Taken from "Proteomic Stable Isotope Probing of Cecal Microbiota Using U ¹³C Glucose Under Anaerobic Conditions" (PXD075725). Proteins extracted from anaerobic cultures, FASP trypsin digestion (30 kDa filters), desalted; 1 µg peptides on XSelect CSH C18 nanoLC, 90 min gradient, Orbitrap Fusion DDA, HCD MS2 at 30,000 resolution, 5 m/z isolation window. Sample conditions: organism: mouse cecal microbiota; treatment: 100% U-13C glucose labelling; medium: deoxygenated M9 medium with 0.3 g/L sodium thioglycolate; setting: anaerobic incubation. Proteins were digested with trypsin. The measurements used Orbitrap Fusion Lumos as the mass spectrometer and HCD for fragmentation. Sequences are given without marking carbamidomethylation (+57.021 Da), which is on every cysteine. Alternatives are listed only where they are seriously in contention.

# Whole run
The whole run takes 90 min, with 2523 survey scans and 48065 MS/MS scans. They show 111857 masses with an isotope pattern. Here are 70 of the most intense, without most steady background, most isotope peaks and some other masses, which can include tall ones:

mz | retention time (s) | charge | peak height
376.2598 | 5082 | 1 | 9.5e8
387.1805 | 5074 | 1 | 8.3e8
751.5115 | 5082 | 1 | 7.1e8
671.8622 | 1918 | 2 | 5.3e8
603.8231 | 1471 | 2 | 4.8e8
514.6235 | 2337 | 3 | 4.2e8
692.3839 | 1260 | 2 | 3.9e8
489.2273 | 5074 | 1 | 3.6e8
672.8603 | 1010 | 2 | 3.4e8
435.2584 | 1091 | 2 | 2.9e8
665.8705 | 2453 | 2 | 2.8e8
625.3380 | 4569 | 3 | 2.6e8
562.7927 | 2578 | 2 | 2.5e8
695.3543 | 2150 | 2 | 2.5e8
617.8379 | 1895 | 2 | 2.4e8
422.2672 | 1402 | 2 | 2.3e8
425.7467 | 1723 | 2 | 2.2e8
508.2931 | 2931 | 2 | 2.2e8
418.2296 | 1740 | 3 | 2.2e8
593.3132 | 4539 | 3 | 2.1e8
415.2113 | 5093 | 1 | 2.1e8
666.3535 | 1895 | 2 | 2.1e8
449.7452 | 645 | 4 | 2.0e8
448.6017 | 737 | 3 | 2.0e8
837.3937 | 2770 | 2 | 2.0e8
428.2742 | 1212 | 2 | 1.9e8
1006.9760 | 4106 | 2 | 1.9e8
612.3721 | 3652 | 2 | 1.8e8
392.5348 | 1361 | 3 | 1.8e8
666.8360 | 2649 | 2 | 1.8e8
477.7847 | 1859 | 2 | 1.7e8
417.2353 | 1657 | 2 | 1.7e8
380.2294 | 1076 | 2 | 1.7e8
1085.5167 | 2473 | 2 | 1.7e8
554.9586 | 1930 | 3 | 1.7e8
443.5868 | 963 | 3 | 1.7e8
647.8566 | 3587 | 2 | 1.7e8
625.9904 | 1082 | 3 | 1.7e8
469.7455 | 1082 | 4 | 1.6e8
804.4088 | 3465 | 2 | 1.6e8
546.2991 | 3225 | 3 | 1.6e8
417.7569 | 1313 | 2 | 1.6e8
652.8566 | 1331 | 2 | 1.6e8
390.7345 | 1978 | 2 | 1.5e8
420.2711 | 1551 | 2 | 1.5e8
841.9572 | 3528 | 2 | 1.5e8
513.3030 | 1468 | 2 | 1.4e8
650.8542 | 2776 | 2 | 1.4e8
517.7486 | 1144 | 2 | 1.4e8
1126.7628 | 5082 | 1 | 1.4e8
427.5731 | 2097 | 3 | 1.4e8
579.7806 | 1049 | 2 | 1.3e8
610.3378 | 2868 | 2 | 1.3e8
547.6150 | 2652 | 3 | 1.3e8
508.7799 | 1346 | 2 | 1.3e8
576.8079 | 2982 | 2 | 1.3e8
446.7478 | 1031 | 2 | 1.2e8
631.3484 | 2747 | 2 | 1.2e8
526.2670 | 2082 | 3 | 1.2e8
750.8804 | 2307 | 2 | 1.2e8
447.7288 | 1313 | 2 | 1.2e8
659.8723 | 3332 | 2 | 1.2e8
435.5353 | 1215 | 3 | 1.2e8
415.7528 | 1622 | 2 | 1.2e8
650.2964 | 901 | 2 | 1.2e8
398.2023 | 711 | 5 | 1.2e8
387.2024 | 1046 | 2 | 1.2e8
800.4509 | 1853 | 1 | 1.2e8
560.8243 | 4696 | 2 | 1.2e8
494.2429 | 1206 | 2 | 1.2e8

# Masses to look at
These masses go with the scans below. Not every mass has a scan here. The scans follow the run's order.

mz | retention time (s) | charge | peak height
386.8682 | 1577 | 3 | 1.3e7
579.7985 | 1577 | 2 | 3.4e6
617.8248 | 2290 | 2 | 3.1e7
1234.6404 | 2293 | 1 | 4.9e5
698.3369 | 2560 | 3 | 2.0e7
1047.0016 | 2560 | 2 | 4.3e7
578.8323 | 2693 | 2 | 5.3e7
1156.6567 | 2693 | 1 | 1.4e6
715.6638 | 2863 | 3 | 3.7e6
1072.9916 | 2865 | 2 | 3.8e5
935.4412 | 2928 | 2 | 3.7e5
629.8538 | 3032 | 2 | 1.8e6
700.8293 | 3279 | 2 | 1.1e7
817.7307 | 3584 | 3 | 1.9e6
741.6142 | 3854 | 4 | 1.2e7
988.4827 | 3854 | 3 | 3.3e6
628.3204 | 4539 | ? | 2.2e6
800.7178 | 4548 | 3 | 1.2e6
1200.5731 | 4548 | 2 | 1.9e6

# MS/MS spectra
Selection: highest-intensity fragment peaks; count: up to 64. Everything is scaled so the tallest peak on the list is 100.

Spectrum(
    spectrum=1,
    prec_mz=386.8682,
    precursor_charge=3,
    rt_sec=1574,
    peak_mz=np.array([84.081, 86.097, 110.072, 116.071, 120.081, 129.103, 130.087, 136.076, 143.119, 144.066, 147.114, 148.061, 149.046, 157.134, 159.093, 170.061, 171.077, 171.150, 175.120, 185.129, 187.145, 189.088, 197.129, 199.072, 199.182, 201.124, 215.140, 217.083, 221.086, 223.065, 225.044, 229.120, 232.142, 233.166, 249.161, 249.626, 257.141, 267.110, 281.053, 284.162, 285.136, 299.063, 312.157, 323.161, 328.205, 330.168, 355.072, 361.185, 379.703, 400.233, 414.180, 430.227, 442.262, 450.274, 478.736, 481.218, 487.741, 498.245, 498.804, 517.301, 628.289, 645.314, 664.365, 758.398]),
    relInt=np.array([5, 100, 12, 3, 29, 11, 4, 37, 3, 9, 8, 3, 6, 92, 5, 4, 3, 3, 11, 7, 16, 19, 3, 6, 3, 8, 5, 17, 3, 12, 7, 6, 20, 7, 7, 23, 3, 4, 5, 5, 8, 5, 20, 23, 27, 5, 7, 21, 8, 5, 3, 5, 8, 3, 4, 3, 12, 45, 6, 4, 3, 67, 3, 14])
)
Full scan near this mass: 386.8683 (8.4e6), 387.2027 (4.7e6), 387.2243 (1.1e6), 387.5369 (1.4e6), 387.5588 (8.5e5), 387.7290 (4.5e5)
Likeliest peptide: AIDTIFHEGR - near certain
What each peak is: [(175.120, "y1"), (232.142, "y2"), (361.185, "y3"), (498.245, "y4"), (249.626, "y4 2+"), (645.314, "y5"), (323.161, "y5 2+"), (758.398, "y6"), (379.703, "y6 2+"), (430.227, "y7 2+"), (487.741, "y8 2+"), (185.129, "b2"), (481.218, "y4-NH3"), (628.289, "y5-NH3"), (478.736, "y8-H2O 2+"), (157.134, "a2"), (187.145, "internal TI-CO"), (189.088, "internal DT-CO"), (197.129, "internal TI-H2O"), (199.072, "internal DT-H2O"), (201.124, "internal ID-CO"), (215.140, "internal TI"), (217.083, "internal DT"), (229.120, "internal ID"), (257.141, "internal FH-CO"), (267.110, "internal HE"), (285.136, "internal FH"), (312.157, "internal IDT-H2O"), (330.168, "internal IDT"), (414.180, "internal FHE"), (86.097, "immonium L/I"), (110.072, "immonium H"), (120.081, "immonium F")]

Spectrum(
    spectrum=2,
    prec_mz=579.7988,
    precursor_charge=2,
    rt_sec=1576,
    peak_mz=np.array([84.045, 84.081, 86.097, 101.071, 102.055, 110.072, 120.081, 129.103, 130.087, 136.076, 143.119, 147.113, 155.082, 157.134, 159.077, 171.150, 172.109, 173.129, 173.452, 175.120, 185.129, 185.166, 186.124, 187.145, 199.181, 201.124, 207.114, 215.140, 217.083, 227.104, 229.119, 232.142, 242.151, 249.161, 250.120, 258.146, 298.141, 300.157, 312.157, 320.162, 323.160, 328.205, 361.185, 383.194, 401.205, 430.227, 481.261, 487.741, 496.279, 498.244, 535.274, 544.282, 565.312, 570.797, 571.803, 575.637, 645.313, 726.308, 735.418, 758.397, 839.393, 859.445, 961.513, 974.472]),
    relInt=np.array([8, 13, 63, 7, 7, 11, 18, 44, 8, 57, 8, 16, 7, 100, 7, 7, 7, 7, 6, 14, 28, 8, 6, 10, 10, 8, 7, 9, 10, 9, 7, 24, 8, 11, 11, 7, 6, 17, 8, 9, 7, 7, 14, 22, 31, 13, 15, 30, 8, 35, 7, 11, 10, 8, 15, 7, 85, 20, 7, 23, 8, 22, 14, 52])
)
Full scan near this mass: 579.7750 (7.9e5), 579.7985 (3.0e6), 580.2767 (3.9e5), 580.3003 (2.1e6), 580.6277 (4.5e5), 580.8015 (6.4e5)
The same neutral mass as scan 1, at another charge and at about the same time. Recurring here: scan 1's y2, y3, y4, y5, y5 2+, y6, y7 2+ and y8 2+.
Likeliest peptide: AIDTIFHEGR - near certain
What each peak is: [(175.120, "y1"), (232.142, "y2"), (361.185, "y3"), (498.244, "y4"), (645.313, "y5"), (323.160, "y5 2+"), (758.397, "y6"), (859.445, "y7"), (430.227, "y7 2+"), (974.472, "y8"), (487.741, "y8 2+"), (544.282, "y9 2+"), (185.129, "b2"), (300.157, "b3"), (401.205, "b4"), (535.274, "y9-H2O 2+"), (383.194, "b4-H2O"), (496.279, "b5-H2O"), (157.134, "a2"), (570.797, "precursor-H2O 2+"), (187.145, "internal TI-CO"), (201.124, "internal ID-CO"), (215.140, "internal TI"), (217.083, "internal DT"), (229.119, "internal ID"), (84.045, "immonium E-H2O"), (86.097, "immonium L/I"), (102.055, "immonium E"), (110.072, "immonium H"), (120.081, "immonium F")]

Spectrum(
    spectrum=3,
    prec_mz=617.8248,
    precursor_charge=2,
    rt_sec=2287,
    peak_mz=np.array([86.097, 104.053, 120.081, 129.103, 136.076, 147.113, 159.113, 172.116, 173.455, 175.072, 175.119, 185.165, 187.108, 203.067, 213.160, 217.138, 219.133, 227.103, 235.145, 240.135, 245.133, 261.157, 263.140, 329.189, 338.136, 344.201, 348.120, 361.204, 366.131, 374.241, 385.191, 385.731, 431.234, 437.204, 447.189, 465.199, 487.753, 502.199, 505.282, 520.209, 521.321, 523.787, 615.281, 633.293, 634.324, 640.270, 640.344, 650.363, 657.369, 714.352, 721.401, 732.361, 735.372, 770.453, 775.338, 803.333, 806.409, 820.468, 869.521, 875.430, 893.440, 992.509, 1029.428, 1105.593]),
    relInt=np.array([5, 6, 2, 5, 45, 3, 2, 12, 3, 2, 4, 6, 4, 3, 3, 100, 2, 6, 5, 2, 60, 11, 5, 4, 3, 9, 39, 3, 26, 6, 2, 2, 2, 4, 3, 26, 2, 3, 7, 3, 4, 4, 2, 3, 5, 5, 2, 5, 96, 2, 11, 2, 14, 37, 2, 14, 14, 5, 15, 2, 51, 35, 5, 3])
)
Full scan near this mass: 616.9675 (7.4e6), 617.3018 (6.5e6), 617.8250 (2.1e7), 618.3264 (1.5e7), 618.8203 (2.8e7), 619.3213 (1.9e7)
Likeliest peptide: DSYVIPNTGLR - near certain
What each peak is: [(175.119, "y1"), (657.369, "y6"), (329.189, "y6 2+"), (770.453, "y7"), (385.731, "y7 2+"), (869.521, "y8"), (203.067, "b2"), (366.131, "b3"), (465.199, "b4"), (640.344, "y6-NH3"), (348.120, "b3-H2O"), (447.189, "b4-H2O"), (175.072, "a2"), (338.136, "a3"), (437.204, "a4"), (86.097, "immonium L/I"), (136.076, "immonium Y")]
Probably mixed in: MLVSATEMINK/2 at m/z 618.82, with y1 147.113, b2 245.133, y2 261.157, b3 344.201, y3 374.241, b4 431.234, y4 505.282, y5 634.324, b7 732.361, y6 735.372, y7 806.409, y8 893.440, y9 992.509, y10 1105.593

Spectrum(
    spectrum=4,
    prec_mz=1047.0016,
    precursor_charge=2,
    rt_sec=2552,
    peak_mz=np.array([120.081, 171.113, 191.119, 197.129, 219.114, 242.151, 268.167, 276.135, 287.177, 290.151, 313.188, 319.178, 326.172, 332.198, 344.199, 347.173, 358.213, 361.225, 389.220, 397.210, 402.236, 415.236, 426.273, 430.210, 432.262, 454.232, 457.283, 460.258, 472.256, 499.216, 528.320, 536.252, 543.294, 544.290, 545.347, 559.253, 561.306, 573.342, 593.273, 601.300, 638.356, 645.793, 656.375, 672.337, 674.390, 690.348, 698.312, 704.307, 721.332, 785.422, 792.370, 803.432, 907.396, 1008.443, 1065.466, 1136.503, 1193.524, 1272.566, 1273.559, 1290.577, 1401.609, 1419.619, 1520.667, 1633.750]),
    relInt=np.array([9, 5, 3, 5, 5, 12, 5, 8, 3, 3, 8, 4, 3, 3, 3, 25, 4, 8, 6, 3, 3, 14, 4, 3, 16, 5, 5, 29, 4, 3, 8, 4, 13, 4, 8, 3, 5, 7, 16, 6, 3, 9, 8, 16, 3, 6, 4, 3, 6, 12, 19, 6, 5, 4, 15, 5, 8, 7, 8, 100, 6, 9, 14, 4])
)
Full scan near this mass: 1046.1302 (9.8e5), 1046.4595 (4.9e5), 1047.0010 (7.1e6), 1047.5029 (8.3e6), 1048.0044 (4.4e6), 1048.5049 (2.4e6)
Likeliest peptide: LGAFALTEPGAGTDAQGCQTK - near certain
What each peak is: [(536.252, "y4"), (593.273, "y5"), (721.332, "y6"), (792.370, "y7"), (907.396, "y8"), (1008.443, "y9"), (1065.466, "y10"), (1136.503, "y11"), (1193.524, "y12"), (1290.577, "y13"), (645.793, "y13 2+"), (1419.619, "y14"), (1520.667, "y15"), (1633.750, "y16"), (171.113, "b2"), (242.151, "b3"), (389.220, "b4"), (460.258, "b5"), (573.342, "b6"), (674.390, "b7"), (803.432, "b8"), (358.213, "y3-H2O"), (704.307, "y6-NH3"), (1272.566, "y13-H2O"), (1273.559, "y13-NH3"), (1401.609, "y14-H2O"), (656.375, "b7-H2O"), (785.422, "b8-H2O"), (361.225, "a4"), (432.262, "a5"), (545.347, "a6"), (191.119, "internal AF-CO"), (219.114, "internal AF"), (276.135, "internal GAF"), (290.151, "internal AFA"), (332.198, "internal FAL"), (347.173, "internal GAFA"), (499.216, "internal PGAGTD"), (120.081, "immonium F")]

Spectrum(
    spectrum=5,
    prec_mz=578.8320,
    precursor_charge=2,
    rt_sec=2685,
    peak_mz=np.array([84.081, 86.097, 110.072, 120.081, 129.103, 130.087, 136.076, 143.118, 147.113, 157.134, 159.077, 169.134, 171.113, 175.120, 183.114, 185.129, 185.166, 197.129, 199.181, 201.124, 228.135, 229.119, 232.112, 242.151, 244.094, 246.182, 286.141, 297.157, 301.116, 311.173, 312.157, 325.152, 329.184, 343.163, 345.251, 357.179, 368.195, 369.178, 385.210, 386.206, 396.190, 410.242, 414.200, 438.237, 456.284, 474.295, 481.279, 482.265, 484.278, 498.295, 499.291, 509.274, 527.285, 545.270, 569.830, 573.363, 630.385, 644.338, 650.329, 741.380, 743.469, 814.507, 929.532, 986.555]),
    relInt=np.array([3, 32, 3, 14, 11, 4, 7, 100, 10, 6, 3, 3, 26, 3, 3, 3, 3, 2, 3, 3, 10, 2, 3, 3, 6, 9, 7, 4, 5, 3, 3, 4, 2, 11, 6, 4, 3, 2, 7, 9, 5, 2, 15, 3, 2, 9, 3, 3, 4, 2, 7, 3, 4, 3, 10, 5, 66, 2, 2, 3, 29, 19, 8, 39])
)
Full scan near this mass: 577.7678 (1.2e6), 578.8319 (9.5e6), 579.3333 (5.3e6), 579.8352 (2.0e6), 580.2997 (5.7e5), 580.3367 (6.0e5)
Likeliest peptide: GLGDAIGVEVVK - near certain
What each peak is: [(147.113, "y1"), (246.182, "y2"), (345.251, "y3"), (474.295, "y4"), (573.363, "y5"), (630.385, "y6"), (743.469, "y7"), (814.507, "y8"), (929.532, "y9"), (986.555, "y10"), (171.113, "b2"), (228.135, "b3"), (343.163, "b4"), (414.200, "b5"), (527.285, "b6"), (129.103, "y1-H2O"), (130.087, "y1-NH3"), (456.284, "y4-H2O"), (325.152, "b4-H2O"), (396.190, "b5-H2O"), (509.274, "b6-H2O"), (143.118, "a2"), (386.206, "a5"), (499.291, "a6"), (569.830, "precursor-H2O 2+"), (157.134, "internal AI-CO"), (185.129, "internal AI"), (201.124, "internal VE-CO"), (229.119, "internal VE"), (242.151, "internal AIG"), (244.094, "internal GDA"), (286.141, "internal LGD"), (357.179, "internal LGDA"), (385.210, "internal GVEV"), (84.081, "immonium K-NH3"), (86.097, "immonium L/I")]

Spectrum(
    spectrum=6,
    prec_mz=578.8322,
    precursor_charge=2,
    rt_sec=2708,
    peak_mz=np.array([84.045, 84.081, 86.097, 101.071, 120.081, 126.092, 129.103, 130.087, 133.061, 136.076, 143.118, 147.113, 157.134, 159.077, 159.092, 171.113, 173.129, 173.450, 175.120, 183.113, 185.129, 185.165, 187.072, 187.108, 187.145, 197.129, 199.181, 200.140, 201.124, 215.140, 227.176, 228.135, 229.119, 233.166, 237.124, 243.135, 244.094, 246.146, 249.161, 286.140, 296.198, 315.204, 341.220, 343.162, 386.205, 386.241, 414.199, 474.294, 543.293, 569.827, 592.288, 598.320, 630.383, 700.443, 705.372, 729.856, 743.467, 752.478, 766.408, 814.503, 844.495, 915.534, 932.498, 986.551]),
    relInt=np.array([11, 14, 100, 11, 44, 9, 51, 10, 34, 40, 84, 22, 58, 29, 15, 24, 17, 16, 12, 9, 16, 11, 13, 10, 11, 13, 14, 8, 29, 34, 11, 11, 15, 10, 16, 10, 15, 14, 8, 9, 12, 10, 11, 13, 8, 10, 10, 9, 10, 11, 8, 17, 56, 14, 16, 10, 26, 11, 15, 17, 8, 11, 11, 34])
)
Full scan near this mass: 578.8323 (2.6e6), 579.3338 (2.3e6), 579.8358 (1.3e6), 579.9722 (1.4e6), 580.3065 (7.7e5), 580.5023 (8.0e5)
The same precursor as scan 5 and at about the same time. Recurring here: scan 5's b4, b5, y1, y4, y6, y7, y8 and y10.
Likeliest peptide: GLGDAIGVEVVK - near certain
What each peak is: [(147.113, "y1"), (474.294, "y4"), (630.383, "y6"), (743.467, "y7"), (814.503, "y8"), (986.551, "y10"), (171.113, "b2"), (228.135, "b3"), (343.162, "b4"), (414.199, "b5"), (129.103, "y1-H2O"), (130.087, "y1-NH3"), (143.118, "a2"), (200.140, "a3"), (386.205, "a5"), (569.827, "precursor-H2O 2+"), (244.094, "internal GDA"), (286.140, "internal LGD"), (341.220, "internal AIGV"), (84.045, "immonium E-H2O"), (84.081, "immonium K-NH3"), (86.097, "immonium L/I")]

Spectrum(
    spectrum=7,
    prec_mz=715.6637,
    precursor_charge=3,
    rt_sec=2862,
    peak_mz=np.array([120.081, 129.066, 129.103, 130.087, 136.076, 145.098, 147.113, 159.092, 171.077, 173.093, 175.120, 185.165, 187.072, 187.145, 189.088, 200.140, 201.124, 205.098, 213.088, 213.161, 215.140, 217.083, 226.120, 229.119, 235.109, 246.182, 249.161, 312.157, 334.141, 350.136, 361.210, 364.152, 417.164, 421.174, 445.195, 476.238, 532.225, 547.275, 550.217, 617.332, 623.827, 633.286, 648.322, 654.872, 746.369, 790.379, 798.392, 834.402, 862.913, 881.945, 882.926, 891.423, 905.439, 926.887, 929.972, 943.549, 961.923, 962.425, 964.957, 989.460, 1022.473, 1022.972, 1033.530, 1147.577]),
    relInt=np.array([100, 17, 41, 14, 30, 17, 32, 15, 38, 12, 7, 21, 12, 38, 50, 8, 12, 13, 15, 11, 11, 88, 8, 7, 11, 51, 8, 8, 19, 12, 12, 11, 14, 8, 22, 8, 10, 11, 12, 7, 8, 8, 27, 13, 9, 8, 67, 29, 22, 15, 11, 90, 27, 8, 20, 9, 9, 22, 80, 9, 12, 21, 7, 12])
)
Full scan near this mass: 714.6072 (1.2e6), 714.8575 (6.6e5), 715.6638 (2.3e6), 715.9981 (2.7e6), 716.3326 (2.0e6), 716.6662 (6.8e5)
Likeliest peptide: TDFGEYGEVNKAWTADDVK - near certain
What each peak is: [(147.113, "y1"), (246.182, "y2"), (361.210, "y3"), (476.238, "y4"), (547.275, "y5"), (648.322, "y6"), (834.402, "y7"), (905.439, "y8"), (1033.530, "y9"), (1147.577, "y10"), (623.827, "y11 2+"), (798.392, "y14 2+"), (862.913, "y15 2+"), (891.423, "y16 2+"), (964.957, "y17 2+"), (1022.473, "y18 2+"), (217.083, "b2"), (364.152, "b3"), (421.174, "b4"), (550.217, "b5"), (129.103, "y1-H2O"), (130.087, "y1-NH3"), (189.088, "a2"), (145.098, "internal TA-CO"), (173.093, "internal TA"), (187.072, "internal GE"), (200.140, "internal KA"), (201.124, "internal EV-CO"), (205.098, "internal FG"), (229.119, "internal EV"), (334.141, "internal FGE"), (350.136, "internal GEY"), (120.081, "immonium F"), (136.076, "immonium Y"), (159.092, "immonium W"), (1022.972, "y18 2+ isotope")]

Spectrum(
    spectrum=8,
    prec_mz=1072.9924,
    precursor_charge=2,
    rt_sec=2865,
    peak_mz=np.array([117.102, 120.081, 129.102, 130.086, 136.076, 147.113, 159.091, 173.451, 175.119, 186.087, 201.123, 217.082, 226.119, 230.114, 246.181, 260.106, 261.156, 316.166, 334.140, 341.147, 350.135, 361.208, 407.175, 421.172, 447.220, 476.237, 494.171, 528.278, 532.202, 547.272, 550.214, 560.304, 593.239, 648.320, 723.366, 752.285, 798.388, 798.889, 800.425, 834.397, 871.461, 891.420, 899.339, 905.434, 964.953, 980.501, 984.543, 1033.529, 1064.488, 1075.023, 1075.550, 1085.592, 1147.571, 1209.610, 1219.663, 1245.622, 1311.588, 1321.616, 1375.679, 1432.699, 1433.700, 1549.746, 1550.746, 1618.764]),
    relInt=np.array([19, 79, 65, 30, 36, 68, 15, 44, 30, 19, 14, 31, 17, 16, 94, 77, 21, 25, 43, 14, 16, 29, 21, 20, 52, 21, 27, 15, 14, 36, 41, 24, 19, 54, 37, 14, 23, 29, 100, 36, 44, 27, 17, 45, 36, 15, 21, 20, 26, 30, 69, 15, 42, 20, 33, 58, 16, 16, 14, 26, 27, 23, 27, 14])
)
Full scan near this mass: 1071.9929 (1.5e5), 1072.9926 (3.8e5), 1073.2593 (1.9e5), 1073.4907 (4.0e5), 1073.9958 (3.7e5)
Same neutral mass as scan 7, in a different charge state and at about the same time. Shared peaks include scan 7's y6, y7, y8, y9, y10, y14 2+, y16 2+ and y17 2+.
Likeliest peptide: TDFGEYGEVNKAWTADDVK - near certain
What each peak is: [(147.113, "y1"), (246.181, "y2"), (361.208, "y3"), (476.237, "y4"), (547.272, "y5"), (648.320, "y6"), (834.397, "y7"), (905.434, "y8"), (1033.529, "y9"), (1147.571, "y10"), (1375.679, "y12"), (1432.699, "y13"), (798.388, "y14 2+"), (891.420, "y16 2+"), (964.953, "y17 2+"), (217.082, "b2"), (421.172, "b4"), (550.214, "b5"), (899.339, "b8"), (1311.588, "b12"), (129.102, "y1-H2O"), (130.086, "y1-NH3"), (532.202, "b5-H2O"), (752.285, "b7-H2O"), (1064.488, "precursor-NH3 2+"), (334.140, "internal FGE"), (350.135, "internal GEY"), (120.081, "immonium F"), (136.076, "immonium Y"), (159.091, "immonium W"), (798.889, "y14 2+ isotope"), (1433.700, "y13 isotope")]

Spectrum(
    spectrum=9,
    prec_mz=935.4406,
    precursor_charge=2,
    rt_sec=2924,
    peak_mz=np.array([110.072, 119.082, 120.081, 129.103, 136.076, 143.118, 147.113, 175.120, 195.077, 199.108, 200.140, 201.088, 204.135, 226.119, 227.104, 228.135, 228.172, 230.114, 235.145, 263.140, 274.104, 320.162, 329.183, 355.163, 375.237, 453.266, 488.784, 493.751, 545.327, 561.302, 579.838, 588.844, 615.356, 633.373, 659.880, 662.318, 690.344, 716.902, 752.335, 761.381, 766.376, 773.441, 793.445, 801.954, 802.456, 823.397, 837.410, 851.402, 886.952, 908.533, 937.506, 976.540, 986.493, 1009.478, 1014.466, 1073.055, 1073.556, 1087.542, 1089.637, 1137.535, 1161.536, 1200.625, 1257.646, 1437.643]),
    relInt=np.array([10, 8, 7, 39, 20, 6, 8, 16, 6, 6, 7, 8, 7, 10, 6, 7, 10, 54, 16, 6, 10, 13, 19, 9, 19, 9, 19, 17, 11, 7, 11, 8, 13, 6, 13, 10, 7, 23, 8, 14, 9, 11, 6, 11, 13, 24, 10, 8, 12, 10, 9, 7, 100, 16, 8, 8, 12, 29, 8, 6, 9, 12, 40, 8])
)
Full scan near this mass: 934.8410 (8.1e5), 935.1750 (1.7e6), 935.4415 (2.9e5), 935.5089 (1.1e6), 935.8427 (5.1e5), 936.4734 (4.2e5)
Likeliest peptide: YVGIGNEQWGPEYTTR - near certain
What each peak is: [(175.120, "y1"), (766.376, "y6"), (823.397, "y7"), (1009.478, "y8"), (1137.535, "y9"), (1437.643, "y12"), (263.140, "b2"), (320.162, "b3"), (235.145, "a2"), (136.076, "immonium Y")]

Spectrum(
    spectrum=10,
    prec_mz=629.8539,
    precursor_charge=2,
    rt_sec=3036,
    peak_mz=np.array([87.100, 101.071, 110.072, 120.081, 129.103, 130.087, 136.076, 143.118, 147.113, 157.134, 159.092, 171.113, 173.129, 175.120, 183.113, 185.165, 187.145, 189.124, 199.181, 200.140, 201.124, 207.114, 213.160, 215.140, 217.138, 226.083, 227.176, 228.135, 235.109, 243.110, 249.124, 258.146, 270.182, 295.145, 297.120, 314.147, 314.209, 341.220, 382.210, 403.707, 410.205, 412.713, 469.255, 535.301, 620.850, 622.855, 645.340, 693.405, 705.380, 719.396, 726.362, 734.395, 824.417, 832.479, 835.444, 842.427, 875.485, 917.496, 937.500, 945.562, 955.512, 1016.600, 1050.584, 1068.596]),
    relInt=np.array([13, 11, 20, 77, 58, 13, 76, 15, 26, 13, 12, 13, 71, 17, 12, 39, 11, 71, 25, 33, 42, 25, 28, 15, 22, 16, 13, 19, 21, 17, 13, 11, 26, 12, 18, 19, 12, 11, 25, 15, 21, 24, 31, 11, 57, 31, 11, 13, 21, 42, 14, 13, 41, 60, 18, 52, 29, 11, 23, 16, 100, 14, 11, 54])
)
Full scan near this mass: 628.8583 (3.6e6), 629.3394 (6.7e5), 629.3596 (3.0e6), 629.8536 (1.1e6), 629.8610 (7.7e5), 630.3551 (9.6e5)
Likeliest peptide: QNAILSDIASVK - very likely
What each peak is: [(147.113, "y1"), (719.396, "y7"), (832.479, "y8"), (945.562, "y9"), (1016.600, "y10"), (243.110, "b2"), (314.147, "b3"), (129.103, "y1-H2O"), (130.087, "y1-NH3"), (226.083, "b2-NH3"), (297.120, "b3-NH3"), (410.205, "b4-NH3"), (101.071, "a1"), (620.850, "precursor-H2O 2+")]

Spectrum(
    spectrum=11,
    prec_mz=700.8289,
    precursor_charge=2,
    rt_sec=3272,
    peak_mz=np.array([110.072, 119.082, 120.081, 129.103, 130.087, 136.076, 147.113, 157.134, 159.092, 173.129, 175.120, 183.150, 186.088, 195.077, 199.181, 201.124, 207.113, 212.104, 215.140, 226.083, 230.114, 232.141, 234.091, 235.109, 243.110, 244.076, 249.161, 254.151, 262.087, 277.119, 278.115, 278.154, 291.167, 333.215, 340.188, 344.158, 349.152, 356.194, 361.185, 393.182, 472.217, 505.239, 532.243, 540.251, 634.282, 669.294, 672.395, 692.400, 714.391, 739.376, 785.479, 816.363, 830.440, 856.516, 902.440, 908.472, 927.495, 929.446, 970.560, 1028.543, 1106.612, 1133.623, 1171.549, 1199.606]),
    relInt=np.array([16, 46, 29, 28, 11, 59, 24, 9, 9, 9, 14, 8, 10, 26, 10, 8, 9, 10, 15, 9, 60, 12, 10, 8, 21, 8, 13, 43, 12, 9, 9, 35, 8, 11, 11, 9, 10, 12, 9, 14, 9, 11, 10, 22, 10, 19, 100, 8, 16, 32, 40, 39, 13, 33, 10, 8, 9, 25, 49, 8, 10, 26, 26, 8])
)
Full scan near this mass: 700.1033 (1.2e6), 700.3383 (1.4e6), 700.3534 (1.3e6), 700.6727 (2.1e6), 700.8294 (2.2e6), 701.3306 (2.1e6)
Likeliest peptide: TQNQLFEFDMK - near certain
What each peak is: [(147.113, "y1"), (278.154, "y2"), (393.182, "y3"), (540.251, "y4"), (669.294, "y5"), (816.363, "y6"), (929.446, "y7"), (1171.549, "y9"), (230.114, "b2"), (344.158, "b3"), (472.217, "b4"), (129.103, "y1-H2O"), (130.087, "y1-NH3"), (212.104, "b2-H2O"), (356.194, "internal NQL"), (120.081, "immonium F")]
Probably mixed in: ARPEIGDYPFTTIHPNVGVVETGDGR/4 at m/z 700.10, with y1 175.120, y2 232.141, y5 505.239, y6 634.282, b7 739.376, b8 902.440, y12 1199.606

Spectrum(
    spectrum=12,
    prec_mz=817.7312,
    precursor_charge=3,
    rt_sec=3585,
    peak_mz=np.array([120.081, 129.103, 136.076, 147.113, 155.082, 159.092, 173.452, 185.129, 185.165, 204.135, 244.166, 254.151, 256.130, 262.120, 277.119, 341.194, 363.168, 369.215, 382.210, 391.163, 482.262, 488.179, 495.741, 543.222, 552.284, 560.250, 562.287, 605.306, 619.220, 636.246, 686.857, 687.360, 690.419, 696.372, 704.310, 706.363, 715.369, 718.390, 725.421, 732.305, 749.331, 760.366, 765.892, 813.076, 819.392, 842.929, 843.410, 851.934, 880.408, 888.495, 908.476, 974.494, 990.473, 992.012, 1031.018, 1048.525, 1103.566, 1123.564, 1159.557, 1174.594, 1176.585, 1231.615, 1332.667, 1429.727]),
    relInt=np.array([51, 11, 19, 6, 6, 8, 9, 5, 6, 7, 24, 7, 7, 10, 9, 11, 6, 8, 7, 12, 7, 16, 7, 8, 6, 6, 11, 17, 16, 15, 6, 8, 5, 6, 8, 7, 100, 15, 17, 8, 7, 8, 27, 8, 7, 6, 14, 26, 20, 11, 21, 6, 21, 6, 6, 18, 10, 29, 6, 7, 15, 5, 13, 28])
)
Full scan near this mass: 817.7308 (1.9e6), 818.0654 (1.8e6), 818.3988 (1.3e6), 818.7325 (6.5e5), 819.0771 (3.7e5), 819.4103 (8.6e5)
Likeliest peptide: GGFENMIATTPGVQCGIITYHGK - near certain
What each peak is: [(147.113, "y1"), (204.135, "y2"), (341.194, "y3"), (605.306, "y5"), (718.390, "y6"), (888.495, "y8"), (1048.525, "y9"), (1176.585, "y10"), (1332.667, "y12"), (1429.727, "y13"), (715.369, "y13 2+"), (765.892, "y14 2+"), (851.934, "y16 2+"), (908.476, "y17 2+"), (1031.018, "y19 2+"), (262.120, "b3"), (391.163, "b4"), (636.246, "b6"), (749.331, "b7"), (129.103, "y1-H2O"), (1159.557, "y10-NH3"), (706.363, "y13-H2O 2+"), (842.929, "y16-H2O 2+"), (488.179, "b5-NH3"), (619.220, "b6-NH3"), (732.305, "b7-NH3"), (363.168, "a4"), (155.082, "internal PG"), (185.129, "internal IA"), (254.151, "internal PGV"), (256.130, "internal TPG"), (277.119, "internal FE"), (382.210, "internal PGVQ"), (120.081, "immonium F"), (136.076, "immonium Y")]

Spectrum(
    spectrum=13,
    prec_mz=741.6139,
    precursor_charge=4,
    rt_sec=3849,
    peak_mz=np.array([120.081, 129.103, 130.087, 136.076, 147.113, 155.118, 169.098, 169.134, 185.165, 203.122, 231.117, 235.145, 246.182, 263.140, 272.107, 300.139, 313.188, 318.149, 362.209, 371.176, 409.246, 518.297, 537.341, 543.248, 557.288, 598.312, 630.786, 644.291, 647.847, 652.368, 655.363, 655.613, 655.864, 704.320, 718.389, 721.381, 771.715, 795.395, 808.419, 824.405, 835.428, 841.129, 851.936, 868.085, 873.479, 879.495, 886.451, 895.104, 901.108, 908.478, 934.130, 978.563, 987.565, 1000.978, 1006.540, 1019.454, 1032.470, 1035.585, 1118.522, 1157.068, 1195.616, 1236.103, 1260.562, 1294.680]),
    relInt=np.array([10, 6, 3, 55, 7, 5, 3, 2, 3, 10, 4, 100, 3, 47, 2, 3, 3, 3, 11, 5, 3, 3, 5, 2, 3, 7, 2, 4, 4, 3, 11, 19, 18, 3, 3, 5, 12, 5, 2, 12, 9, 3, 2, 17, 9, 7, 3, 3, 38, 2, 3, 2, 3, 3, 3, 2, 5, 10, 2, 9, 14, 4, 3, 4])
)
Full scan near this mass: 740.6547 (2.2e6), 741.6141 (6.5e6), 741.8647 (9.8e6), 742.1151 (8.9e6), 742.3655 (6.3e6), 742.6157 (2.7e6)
Likeliest peptide: YVVMSAPSKDDTPMFVCGVNLDKYVK - near certain
What each peak is: [(147.113, "y1"), (246.182, "y2"), (409.246, "y3"), (537.341, "y4"), (652.368, "y5"), (879.495, "y7"), (978.563, "y8"), (1035.585, "y9"), (518.297, "y9 2+"), (1195.616, "y10"), (598.312, "y10 2+"), (1294.680, "y11"), (647.847, "y11 2+"), (721.381, "y12 2+"), (835.428, "y14 2+"), (557.288, "y14 3+"), (1000.978, "y17 2+"), (1157.068, "y20 2+"), (771.715, "y20 3+"), (795.395, "y21 3+"), (1236.103, "y22 2+"), (824.405, "y22 3+"), (868.085, "y23 3+"), (901.108, "y24 3+"), (934.130, "y25 3+"), (263.140, "b2"), (362.209, "b3"), (129.103, "y1-H2O"), (130.087, "y1-NH3"), (235.145, "a2"), (169.098, "internal AP"), (203.122, "internal VM-CO"), (231.117, "internal VM"), (300.139, "internal VMS-H2O"), (313.188, "internal PSK"), (318.149, "internal VMS"), (644.291, "internal PSKDDT"), (120.081, "immonium F"), (136.076, "immonium Y")]

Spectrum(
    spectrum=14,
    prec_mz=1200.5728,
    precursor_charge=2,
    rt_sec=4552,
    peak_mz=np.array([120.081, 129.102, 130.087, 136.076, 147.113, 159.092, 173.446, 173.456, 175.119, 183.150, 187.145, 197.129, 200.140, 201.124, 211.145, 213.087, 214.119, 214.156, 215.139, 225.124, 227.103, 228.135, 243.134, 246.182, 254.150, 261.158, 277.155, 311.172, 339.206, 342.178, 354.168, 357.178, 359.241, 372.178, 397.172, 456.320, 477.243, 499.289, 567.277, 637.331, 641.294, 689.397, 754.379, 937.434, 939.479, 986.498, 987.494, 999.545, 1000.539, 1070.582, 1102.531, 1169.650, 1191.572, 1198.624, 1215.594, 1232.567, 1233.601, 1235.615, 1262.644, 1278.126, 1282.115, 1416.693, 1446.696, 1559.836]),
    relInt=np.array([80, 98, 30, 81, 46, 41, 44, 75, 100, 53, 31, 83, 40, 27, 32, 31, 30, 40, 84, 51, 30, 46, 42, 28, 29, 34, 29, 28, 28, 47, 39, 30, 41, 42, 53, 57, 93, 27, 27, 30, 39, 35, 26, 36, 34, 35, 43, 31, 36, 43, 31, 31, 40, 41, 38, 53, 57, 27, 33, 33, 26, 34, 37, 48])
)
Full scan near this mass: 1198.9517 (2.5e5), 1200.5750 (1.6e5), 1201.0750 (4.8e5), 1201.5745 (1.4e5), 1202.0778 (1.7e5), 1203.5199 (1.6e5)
Likeliest peptide: QLDGLGPSGETIMDYSVYDALR - very likely
What each peak is: [(175.119, "y1"), (359.241, "y3"), (637.331, "y5"), (986.498, "y8"), (1232.567, "y10"), (1446.696, "y12"), (937.434, "y17 2+"), (357.178, "b3"), (225.124, "b2-NH3"), (397.172, "b4-NH3"), (567.277, "b6-NH3"), (214.156, "a2"), (1191.572, "precursor-H2O 2+"), (228.135, "internal GLG"), (136.076, "immonium Y"), (987.494, "y8 isotope")]

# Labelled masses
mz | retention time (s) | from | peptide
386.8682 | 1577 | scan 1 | AIDTIFHEGR
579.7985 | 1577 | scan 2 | AIDTIFHEGR
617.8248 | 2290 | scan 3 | DSYVIPNTGLR
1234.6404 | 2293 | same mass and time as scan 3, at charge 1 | DSYVIPNTGLR
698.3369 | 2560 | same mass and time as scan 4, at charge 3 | LGAFALTEPGAGTDAQGCQTK
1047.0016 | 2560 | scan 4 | LGAFALTEPGAGTDAQGCQTK
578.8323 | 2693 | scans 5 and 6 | GLGDAIGVEVVK
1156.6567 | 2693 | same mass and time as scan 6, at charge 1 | GLGDAIGVEVVK
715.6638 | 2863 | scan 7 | TDFGEYGEVNKAWTADDVK
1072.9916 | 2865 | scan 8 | TDFGEYGEVNKAWTADDVK
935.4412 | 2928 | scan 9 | YVGIGNEQWGPEYTTR
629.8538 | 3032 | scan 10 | QNAILSDIASVK
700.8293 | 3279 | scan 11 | TQNQLFEFDMK
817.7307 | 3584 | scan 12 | GGFENMIATTPGVQCGIITYHGK
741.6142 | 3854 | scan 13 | YVVMSAPSKDDTPMFVCGVNLDKYVK
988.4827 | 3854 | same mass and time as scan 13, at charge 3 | YVVMSAPSKDDTPMFVCGVNLDKYVK
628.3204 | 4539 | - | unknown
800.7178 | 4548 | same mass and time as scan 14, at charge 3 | QLDGLGPSGETIMDYSVYDALR
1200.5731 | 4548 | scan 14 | QLDGLGPSGETIMDYSVYDALR